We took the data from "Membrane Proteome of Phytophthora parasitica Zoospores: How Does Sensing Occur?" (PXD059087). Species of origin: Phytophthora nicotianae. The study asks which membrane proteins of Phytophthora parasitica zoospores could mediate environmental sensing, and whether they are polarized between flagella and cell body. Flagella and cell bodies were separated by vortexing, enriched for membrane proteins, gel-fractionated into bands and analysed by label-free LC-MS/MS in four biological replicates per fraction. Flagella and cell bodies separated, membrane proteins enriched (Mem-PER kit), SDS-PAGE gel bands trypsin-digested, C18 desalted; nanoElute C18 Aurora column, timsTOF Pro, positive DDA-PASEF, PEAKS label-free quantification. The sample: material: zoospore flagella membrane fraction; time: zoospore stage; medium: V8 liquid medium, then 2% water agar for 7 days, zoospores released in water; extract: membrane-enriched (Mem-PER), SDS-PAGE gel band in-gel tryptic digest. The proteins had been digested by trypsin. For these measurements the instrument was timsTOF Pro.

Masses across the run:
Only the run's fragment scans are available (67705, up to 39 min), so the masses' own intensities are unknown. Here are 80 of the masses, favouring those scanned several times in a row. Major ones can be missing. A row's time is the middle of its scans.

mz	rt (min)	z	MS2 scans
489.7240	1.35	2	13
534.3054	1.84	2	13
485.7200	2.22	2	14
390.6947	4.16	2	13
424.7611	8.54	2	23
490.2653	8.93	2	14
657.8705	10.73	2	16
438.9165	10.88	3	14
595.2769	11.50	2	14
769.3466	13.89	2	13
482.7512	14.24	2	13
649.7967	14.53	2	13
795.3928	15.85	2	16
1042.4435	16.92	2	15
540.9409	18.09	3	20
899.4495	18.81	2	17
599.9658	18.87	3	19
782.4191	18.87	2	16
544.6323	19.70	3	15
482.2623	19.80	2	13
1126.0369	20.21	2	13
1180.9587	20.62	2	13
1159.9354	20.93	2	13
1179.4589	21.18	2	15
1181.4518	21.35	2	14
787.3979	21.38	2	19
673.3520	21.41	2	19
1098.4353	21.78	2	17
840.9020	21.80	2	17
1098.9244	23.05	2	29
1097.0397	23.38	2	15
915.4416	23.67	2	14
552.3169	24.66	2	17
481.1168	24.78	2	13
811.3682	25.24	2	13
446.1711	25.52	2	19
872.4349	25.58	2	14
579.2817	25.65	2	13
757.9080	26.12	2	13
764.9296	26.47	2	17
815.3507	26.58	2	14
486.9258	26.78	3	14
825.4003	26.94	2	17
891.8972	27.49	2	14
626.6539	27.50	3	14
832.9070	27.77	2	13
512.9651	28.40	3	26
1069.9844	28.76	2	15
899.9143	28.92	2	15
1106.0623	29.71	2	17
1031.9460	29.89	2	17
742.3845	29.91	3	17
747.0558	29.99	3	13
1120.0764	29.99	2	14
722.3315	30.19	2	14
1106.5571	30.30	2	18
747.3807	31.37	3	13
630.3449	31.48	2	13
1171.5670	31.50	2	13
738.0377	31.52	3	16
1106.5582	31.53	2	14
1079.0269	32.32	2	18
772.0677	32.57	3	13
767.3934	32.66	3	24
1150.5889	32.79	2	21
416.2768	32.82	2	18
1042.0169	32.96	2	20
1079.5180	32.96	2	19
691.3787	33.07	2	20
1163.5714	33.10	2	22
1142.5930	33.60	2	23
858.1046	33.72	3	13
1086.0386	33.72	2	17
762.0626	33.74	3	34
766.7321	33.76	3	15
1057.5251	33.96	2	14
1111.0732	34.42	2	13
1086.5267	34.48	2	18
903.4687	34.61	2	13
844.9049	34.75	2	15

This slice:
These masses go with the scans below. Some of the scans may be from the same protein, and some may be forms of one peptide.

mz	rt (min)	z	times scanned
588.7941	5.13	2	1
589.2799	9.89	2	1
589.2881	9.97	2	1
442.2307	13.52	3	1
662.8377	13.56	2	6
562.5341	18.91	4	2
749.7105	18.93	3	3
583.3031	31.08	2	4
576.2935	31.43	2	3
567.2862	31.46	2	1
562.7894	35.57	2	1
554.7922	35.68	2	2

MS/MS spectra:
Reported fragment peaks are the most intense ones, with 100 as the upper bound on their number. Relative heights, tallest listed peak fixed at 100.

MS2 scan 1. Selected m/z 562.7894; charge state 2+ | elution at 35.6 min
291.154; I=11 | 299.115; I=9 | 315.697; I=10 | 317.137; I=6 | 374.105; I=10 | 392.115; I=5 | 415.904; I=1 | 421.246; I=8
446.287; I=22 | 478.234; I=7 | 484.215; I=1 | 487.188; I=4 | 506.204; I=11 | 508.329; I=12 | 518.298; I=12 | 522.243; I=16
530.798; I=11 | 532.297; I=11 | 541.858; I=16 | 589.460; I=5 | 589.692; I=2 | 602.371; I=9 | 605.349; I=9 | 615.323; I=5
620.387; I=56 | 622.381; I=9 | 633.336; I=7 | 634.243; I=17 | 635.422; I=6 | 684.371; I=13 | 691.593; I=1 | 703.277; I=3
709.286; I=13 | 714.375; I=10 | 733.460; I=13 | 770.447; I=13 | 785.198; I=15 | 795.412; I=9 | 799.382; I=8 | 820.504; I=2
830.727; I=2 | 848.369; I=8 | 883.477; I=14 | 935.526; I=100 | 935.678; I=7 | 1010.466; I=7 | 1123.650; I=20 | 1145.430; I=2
Possible peptides: {"(ac)-M(ox)DSIFGIVGK": "secure"}
Peak annotations: 374.105 = b3-H2O, 392.115 = b3, 487.188 = b4-H2O, 620.387 = y6, 634.243 = b5-H2O, 709.286 = b6, 733.460 = y7, 820.504 = y8, 935.526 = y9

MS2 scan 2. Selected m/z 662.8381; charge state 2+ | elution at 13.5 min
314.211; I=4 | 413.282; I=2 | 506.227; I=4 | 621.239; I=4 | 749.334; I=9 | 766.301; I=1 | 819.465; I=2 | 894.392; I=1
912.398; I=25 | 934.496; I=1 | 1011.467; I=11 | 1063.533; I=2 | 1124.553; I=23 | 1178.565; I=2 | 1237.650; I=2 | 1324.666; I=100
Possible peptides: {"SILVYKDDEDK": "secure"}
Peak annotations: 314.211 = b3, 413.282 = b4, 621.239 = y5, 749.334 = y6, 819.465 = b7, 894.392 = y7-H2O, 912.398 = y7, 934.496 = b8, 1011.467 = y8, 1063.533 = b9, 1124.553 = y9, 1178.565 = b10, 1324.666 = p

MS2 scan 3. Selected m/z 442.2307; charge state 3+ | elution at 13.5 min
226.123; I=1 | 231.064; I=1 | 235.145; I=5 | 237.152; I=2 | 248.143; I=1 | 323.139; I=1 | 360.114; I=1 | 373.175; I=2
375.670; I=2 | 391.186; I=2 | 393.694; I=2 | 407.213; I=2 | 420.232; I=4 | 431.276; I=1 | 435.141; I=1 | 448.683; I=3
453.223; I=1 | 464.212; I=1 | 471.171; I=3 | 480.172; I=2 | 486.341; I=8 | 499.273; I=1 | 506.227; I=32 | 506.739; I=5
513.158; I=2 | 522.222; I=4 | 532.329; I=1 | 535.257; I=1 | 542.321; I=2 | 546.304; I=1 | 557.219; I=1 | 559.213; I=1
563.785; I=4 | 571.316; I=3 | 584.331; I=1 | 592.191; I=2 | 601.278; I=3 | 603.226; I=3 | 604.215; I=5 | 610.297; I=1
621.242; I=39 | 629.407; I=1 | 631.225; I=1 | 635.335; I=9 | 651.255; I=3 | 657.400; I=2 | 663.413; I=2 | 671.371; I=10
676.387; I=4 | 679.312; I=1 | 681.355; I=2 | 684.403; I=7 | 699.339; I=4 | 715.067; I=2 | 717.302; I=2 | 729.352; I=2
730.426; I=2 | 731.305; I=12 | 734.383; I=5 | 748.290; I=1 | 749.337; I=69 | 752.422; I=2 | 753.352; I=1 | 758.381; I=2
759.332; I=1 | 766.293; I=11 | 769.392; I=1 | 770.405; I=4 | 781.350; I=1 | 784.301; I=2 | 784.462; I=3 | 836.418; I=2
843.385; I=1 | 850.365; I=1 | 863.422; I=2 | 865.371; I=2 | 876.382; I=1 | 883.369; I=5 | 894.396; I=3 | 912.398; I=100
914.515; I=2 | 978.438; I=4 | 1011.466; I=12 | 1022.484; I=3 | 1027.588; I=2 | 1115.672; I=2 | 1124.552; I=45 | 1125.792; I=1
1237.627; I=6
Same neutral mass as scan 2, in a different charge state and at about the same time. The peaks in common include scan 2's y5, y6, y7, y8 and y9.
Possible peptides: {"SILVYKDDEDK": "secure"}
Peak annotations: 231.064 = int(DD), 373.175 = y3-H2O, 391.186 = y3, 506.227 = y8 2+, 522.222 = int(YKDD), 603.226 = y5-H2O, 604.215 = y5-NH3, 621.242 = y5, 749.337 = y6, 894.396 = y7-H2O, 912.398 = y7, 1011.466 = y8, 1124.552 = y9, 1237.627 = y10

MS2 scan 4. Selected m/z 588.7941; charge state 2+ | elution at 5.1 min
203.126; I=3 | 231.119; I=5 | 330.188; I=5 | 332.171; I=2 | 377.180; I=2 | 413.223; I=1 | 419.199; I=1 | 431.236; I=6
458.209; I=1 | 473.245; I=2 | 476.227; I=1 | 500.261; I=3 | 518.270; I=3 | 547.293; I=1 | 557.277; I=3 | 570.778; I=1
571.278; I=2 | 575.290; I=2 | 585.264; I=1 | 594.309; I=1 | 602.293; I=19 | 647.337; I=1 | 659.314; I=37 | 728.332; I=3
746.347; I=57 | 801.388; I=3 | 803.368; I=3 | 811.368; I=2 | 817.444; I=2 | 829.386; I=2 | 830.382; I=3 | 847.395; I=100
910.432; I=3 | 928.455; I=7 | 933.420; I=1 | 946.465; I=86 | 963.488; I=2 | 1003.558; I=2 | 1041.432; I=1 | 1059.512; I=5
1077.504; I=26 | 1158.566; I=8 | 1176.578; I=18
Possible peptides: {"VMVTSGPQSDR": "secure"}
Peak annotations: 231.119 = b2, 330.188 = b3, 377.180 = y3, 413.223 = b4-H2O, 419.199 = int(MVTS), 431.236 = b4, 500.261 = b5-H2O, 518.270 = b5, 547.293 = a6, 557.277 = b6-H2O, 575.290 = b6, 585.264 = y5-NH3, 602.293 = y5, 659.314 = y6, 728.332 = y7-H2O, 746.347 = y7, 829.386 = y8-H2O, 847.395 = y8, 928.455 = y9-H2O, 946.465 = y9, 1077.504 = y10, 1176.578 = p

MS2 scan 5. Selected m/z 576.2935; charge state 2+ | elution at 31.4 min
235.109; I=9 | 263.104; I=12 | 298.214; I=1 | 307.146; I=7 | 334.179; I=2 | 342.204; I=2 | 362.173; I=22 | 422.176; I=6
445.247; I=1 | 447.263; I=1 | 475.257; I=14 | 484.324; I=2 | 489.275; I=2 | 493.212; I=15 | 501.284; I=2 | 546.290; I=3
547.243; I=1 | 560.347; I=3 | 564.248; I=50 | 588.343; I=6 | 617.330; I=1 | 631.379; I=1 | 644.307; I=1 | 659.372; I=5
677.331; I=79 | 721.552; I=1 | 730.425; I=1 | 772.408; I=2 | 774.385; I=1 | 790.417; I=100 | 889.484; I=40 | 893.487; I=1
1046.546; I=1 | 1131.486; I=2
Possible peptides: {"DFVLLAADC(cam)K": "secure"}
Peak annotations: 235.109 = a2, 263.104 = b2, 298.214 = int(LLA), 307.146 = y2, 334.179 = a3, 362.173 = b3, 422.176 = y3, 445.247 = y8 2+, 447.263 = a4, 475.257 = b4, 493.212 = y4, 560.347 = a5, 564.248 = y5, 588.343 = b5, 659.372 = b6, 677.331 = y6, 730.425 = b7, 772.408 = y7-H2O, 790.417 = y7, 889.484 = y8

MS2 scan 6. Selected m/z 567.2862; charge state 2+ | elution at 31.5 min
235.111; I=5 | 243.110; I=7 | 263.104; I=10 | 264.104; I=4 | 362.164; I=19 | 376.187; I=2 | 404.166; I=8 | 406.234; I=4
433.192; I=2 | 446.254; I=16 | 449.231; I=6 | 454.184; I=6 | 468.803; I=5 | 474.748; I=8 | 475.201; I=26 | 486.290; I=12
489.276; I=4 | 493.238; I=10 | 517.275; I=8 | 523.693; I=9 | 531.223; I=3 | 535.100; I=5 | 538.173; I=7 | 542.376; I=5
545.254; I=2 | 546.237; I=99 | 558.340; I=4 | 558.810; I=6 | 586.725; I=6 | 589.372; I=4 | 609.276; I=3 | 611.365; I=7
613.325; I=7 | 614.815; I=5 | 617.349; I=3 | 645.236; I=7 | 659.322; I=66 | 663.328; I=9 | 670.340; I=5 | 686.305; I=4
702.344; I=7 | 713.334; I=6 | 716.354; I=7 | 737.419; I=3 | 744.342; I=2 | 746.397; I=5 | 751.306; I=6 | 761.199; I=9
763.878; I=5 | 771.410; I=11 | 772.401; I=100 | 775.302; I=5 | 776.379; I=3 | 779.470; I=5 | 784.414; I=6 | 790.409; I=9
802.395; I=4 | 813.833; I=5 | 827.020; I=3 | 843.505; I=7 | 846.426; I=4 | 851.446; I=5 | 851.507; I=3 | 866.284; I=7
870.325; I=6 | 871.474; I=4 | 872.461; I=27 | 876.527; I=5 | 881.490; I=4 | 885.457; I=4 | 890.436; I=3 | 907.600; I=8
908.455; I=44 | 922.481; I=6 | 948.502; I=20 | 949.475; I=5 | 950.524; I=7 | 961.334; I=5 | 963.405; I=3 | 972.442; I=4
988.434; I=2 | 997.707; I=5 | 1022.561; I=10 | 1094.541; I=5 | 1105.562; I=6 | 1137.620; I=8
Relative to scan 5, this peptide measures about 18.01 Da lighter. The peaks in common include that scan's b2. Shifted by that mass: that scan's y3 to 404.166, y4 to 475.201, y5 to 546.237, y6 to 659.322, y7 to 772.401.
Possible peptides: {"DFVLLAAD(-h2o)C(cam)K": "probable"}
Peak annotations: 235.111 = a2, 263.104 = b2, 404.166 = y3, 475.201 = y4, 546.237 = y5, 659.322 = y6, 772.401 = y7, 871.474 = y8

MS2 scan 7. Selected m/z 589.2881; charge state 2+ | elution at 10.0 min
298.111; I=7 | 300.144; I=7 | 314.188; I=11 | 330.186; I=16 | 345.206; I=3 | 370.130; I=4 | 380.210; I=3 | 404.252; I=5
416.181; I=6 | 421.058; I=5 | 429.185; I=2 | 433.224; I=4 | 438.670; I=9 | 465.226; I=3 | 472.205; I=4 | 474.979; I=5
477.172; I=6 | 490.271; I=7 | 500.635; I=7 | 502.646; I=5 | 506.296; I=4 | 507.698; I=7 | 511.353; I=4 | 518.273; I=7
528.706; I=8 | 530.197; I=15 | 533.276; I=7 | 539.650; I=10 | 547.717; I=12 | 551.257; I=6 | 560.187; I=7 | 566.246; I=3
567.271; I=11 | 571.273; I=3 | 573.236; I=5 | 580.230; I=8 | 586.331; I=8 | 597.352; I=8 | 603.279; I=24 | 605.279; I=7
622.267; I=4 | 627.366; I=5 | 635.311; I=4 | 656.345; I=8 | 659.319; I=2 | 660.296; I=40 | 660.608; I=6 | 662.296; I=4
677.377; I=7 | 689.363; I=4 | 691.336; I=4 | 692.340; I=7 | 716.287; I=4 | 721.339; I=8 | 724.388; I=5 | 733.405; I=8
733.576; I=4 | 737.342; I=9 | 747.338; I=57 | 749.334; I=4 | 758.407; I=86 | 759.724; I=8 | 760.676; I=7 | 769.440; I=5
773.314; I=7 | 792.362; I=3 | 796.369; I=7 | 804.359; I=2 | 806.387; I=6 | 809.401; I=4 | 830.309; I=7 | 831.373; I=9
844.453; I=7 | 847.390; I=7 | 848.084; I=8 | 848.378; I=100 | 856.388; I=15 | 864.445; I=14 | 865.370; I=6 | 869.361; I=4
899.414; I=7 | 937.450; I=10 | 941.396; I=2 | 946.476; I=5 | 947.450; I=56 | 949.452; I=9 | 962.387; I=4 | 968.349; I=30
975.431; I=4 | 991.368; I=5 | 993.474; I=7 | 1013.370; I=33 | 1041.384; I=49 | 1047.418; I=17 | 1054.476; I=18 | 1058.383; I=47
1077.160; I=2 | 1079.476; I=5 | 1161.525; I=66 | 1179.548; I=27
Relative to scan 4, this peptide measures about 0.99 Da heavier. Recurring here: scan 4's b3 and b5. Moved by the same mass: that scan's y5 to 603.279, y6 to 660.296, y7 to 747.338, y8 to 848.378, y9 to 947.450.
Possible peptides: {"VMVTSGPQ(deam)SDR": "probable"}
Peak annotations: 330.186 = b3, 416.181 = y8-NH3 2+, 465.226 = y9-H2O 2+, 490.271 = a5, 518.273 = b5, 603.279 = y5, 660.296 = y6, 747.338 = y7, 848.378 = y8, 947.450 = y9

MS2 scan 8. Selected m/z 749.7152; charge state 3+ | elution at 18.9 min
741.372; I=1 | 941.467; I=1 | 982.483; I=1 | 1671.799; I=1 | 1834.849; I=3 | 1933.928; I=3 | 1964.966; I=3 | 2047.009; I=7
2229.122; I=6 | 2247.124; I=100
Against scan 3, the neutral mass is about 922.45 Da heavier. Moved by the same mass: scan 3's y6 to 1671.799 (y14 here), y7 to 1834.849 (y15 here), y8 to 1933.928 (y16 here), y9 to 2047.009 (y17 here).
Possible peptides: {"SILVYKDDEDKSINLDDHK": "probable"}
Peak annotations: 941.467 = y8, 982.483 = b17 2+, 1671.799 = y14, 1834.849 = y15, 1933.928 = y16, 2047.009 = y17, 2247.124 = p

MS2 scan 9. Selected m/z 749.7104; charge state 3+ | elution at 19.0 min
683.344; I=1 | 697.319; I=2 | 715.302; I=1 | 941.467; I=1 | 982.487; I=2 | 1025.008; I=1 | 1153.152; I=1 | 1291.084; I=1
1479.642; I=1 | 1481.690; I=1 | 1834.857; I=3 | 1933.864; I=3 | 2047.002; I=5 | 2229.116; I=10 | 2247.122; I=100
The same precursor as scan 8 and at about the same time. Recurring here: scan 8's b17 2+, y8, y15 and y17.
Possible peptides: {"SILVYKDDEDKSINLDDHK": "uncertain"}
Peak annotations: 941.467 = y8, 982.487 = b17 2+, 1834.857 = y15, 2047.002 = y17, 2247.122 = p

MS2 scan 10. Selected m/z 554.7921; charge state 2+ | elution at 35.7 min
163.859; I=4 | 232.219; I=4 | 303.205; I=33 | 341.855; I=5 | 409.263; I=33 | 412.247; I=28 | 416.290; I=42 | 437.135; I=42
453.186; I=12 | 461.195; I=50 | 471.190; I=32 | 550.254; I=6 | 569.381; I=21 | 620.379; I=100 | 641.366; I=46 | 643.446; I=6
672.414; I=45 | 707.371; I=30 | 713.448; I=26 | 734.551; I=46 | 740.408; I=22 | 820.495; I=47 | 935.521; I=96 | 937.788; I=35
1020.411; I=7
Relative to scan 1, the neutral mass is about 15.99 Da lighter. The peaks in common include scan 1's y6, y8 and y9.
Possible peptides: {"(ac)-MDSIFGIVGK": "secure"}
Peak annotations: 303.205 = y3, 416.290 = y4, 471.190 = b4-H2O, 620.379 = y6, 820.495 = y8, 935.521 = y9

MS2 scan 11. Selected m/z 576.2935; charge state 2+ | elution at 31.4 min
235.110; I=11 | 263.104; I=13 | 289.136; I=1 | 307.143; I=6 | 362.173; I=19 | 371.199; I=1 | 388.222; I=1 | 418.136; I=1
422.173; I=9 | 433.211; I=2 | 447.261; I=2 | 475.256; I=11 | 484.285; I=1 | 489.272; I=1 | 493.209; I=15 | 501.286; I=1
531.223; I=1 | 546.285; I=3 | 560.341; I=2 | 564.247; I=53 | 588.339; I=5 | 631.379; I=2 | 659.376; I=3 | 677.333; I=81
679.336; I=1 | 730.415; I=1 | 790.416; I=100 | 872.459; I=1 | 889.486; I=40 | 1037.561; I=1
Same precursor as scan 5 and at about the same time. Shared peaks include that scan's b7, y2, y3, y4, y5, y6, y7 and y8.
Possible peptides: {"DFVLLAADC(cam)K": "secure"}
Peak annotations: 235.110 = a2, 263.104 = b2, 289.136 = y2-H2O, 307.143 = y2, 362.173 = b3, 422.173 = y3, 447.261 = a4, 475.256 = b4, 493.209 = y4, 564.247 = y5, 588.339 = b5, 659.376 = b6, 677.333 = y6, 730.415 = b7, 790.416 = y7, 872.459 = y8-NH3, 889.486 = y8

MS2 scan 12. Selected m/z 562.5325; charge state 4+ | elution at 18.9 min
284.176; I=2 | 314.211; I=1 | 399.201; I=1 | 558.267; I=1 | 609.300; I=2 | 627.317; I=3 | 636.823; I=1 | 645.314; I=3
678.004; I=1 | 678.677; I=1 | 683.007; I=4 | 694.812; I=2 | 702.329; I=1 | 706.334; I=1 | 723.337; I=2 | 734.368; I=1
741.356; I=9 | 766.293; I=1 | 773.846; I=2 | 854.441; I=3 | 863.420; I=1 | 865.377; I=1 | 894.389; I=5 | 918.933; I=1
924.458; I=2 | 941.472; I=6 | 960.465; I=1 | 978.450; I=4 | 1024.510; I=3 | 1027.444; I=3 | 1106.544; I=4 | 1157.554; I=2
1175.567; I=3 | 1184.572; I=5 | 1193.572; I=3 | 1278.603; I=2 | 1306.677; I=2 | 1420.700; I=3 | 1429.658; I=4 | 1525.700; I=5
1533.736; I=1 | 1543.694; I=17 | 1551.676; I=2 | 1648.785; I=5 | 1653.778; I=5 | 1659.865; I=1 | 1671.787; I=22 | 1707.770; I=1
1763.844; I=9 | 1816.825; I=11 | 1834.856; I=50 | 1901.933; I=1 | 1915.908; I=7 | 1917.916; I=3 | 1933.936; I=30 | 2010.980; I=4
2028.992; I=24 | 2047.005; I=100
Same neutral mass as scan 8, at another charge and at about the same time. Recurring here: scan 8's y8, y14, y15, y16 and y17.
Possible peptides: {"SILVYKDDEDKSINLDDHK": "secure"}
Peak annotations: 284.176 = y2, 314.211 = b3, 399.201 = y3, 609.300 = y5-H2O, 627.317 = y5, 645.314 = y16 3+, 683.007 = y17 3+, 723.337 = y6-H2O, 741.356 = y6, 854.441 = y7, 924.458 = y8-NH3, 941.472 = y8, 1525.700 = y13-H2O, 1543.694 = y13, 1653.778 = y14-H2O, 1671.787 = y14, 1816.825 = y15-H2O, 1834.856 = y15, 1915.908 = y16-H2O, 1933.936 = y16, 2028.992 = y17-H2O, 2047.005 = y17

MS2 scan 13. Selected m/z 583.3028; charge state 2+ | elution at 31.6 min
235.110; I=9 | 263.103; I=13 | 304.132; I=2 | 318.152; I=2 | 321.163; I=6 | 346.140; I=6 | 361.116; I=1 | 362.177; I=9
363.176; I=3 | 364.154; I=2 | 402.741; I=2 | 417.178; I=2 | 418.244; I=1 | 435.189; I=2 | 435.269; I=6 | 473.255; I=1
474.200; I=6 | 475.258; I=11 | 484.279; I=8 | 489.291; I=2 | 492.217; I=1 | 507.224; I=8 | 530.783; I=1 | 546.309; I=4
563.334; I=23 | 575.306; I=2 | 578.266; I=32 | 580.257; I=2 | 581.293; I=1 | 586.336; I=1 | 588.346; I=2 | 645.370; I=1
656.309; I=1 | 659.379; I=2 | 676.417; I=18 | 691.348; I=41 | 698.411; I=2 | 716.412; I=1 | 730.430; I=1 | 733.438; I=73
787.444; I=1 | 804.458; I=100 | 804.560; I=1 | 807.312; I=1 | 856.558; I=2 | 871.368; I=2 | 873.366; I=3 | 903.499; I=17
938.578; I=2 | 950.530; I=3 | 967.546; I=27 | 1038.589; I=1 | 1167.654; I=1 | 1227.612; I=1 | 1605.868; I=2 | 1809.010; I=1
Relative to scan 5, this peptide measures about 14.02 Da heavier. Shared peaks include that scan's b2, b3, b4, b5, b6 and b7. Moved by the same mass: scan 5's y2 to 321.163, y4 to 507.224, y5 to 578.266, y6 to 691.348, y8 to 903.499.
Possible peptides: {"DFVLLAADC(pam)K": "favoured"}
Peak annotations: 235.110 = a2, 263.103 = b2, 304.132 = y2-NH3, 321.163 = y2, 362.177 = b3, 475.258 = b4, 507.224 = y4, 578.266 = y5, 588.346 = b5, 659.379 = b6, 691.348 = y6, 730.430 = b7, 903.499 = y8

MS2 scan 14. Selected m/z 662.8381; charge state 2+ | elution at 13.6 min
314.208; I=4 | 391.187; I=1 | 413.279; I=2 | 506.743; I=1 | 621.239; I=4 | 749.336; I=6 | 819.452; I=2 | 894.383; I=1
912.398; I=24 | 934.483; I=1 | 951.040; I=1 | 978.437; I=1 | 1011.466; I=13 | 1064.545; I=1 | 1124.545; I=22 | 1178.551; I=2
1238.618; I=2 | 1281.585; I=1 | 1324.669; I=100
Same precursor as scan 2 and at about the same time. Recurring here: scan 2's b7, b8, b10, y5, y6, y7, y8 and y9.
Possible peptides: {"SILVYKDDEDK": "secure"}
Peak annotations: 314.208 = b3, 391.187 = y3, 413.279 = b4, 621.239 = y5, 749.336 = y6, 819.452 = b7, 894.383 = y7-H2O, 912.398 = y7, 934.483 = b8, 1011.466 = y8, 1124.545 = y9, 1178.551 = b10, 1324.669 = p

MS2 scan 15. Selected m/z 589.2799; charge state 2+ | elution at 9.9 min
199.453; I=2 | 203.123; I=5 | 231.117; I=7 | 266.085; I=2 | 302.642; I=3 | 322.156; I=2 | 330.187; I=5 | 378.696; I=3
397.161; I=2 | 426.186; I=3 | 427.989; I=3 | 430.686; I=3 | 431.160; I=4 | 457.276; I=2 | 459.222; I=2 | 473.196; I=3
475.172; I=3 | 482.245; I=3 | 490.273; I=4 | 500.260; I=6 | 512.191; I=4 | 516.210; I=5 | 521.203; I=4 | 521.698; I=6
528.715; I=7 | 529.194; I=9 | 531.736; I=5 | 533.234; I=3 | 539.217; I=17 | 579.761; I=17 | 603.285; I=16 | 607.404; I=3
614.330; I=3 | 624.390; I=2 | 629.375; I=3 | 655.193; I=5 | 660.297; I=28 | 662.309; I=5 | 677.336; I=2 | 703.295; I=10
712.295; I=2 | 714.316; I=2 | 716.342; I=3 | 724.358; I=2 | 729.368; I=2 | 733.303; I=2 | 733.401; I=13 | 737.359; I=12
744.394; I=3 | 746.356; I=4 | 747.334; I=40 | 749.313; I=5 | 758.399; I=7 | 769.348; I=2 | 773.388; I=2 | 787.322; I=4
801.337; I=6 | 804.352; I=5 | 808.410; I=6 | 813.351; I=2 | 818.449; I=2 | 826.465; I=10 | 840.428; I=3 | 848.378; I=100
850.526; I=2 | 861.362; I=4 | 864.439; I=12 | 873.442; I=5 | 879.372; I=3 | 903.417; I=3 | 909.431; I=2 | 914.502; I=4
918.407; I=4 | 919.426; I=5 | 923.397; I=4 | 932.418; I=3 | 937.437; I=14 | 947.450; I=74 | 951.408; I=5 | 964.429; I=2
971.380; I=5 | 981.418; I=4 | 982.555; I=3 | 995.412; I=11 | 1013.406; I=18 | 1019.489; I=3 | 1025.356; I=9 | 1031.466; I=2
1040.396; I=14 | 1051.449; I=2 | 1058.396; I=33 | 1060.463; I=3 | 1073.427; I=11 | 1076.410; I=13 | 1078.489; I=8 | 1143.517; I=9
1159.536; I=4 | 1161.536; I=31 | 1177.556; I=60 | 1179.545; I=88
The same precursor as scan 7 and at about the same time. Shared peaks include scan 7's b3, y5, y6, y7, y8 and y9.
Possible peptides: {"VMVTSGPQ(deam)SDR": "probable"}
Peak annotations: 203.123 = a2, 231.117 = b2, 330.187 = b3, 500.260 = b5-H2O, 603.285 = y5, 660.297 = y6, 747.334 = y7, 848.378 = y8, 947.450 = y9, 1060.463 = y10-H2O, 1078.489 = y10, 1177.556 = p

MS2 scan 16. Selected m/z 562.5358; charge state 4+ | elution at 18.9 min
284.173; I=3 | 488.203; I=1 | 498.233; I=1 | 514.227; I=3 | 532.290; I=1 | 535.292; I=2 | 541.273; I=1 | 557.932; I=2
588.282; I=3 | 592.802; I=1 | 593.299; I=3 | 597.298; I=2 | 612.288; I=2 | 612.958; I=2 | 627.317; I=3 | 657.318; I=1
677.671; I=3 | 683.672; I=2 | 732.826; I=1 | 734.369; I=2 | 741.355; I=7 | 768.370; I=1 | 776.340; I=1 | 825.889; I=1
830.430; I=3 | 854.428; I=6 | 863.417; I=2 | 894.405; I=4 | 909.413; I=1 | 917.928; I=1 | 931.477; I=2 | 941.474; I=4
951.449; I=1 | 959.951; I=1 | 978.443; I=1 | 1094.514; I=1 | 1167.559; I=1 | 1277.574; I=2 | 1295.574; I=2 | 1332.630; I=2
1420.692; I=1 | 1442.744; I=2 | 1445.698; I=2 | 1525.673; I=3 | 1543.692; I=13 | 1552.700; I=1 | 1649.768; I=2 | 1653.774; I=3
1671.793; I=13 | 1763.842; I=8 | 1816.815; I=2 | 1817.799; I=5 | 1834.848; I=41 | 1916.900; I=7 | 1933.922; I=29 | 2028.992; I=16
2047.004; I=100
Same neutral mass as scan 8, at another charge and at about the same time. Recurring here: that scan's y8, y14, y15, y16 and y17.
Possible peptides: {"SILVYKDDEDKSINLDDHK": "secure"}
Peak annotations: 284.173 = y2, 488.203 = int(KDDE), 514.227 = y4, 535.292 = y9 2+, 557.932 = y14 3+, 592.802 = y10 2+, 612.288 = y15 3+, 627.317 = y5, 657.318 = y11 2+, 741.355 = y6, 909.413 = y15-NH3 2+, 917.928 = y15 2+, 941.474 = y8, 1167.559 = y10-NH3, 1525.673 = y13-H2O, 1543.692 = y13, 1653.774 = y14-H2O, 1671.793 = y14, 1834.848 = y15, 1916.900 = y16-NH3, 1933.922 = y16, 2028.992 = y17-H2O, 2047.004 = y17

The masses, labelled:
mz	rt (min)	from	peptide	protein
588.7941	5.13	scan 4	VMVTSGPQSDR	Proteasome subunit beta (W2JLM1)
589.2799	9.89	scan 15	VMVTSGPQ(deam)SDR	Proteasome subunit beta (W2JLM1)
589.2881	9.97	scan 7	VMVTSGPQ(deam)SDR	Proteasome subunit beta (W2JLM1)
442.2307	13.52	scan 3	SILVYKDDEDK	Proteasome subunit beta (W2JLM1)
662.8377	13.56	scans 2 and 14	SILVYKDDEDK	Proteasome subunit beta (W2JLM1)
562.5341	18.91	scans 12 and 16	SILVYKDDEDKSINLDDHK	Proteasome subunit beta (W2JLM1)
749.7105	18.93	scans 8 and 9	SILVYKDDEDKSINLDDHK	Proteasome subunit beta (W2JLM1)
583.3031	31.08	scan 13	DFVLLAADC(pam)K (uncertain)	Proteasome subunit beta (W2JLM1), if the peptide is right
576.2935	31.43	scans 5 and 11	DFVLLAADC(cam)K	Proteasome subunit beta (W2JLM1)
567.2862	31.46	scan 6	DFVLLAAD(-h2o)C(cam)K	Proteasome subunit beta (W2JLM1)
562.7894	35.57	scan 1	(ac)-M(ox)DSIFGIVGK	Proteasome subunit beta (W2JLM1)
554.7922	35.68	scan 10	(ac)-MDSIFGIVGK	Proteasome subunit beta (W2JLM1)

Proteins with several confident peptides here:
- Scans 1, 2, 3, 4, 5, 6, 7, 8, 10, 11, 12, 14, 15 and 16: 5 peptides of Proteasome subunit beta (L914_03546, W2JLM1). These scans cover residues 1-20 and 24-53 of its 197 residues. Scans 9 and 13 may belong here too.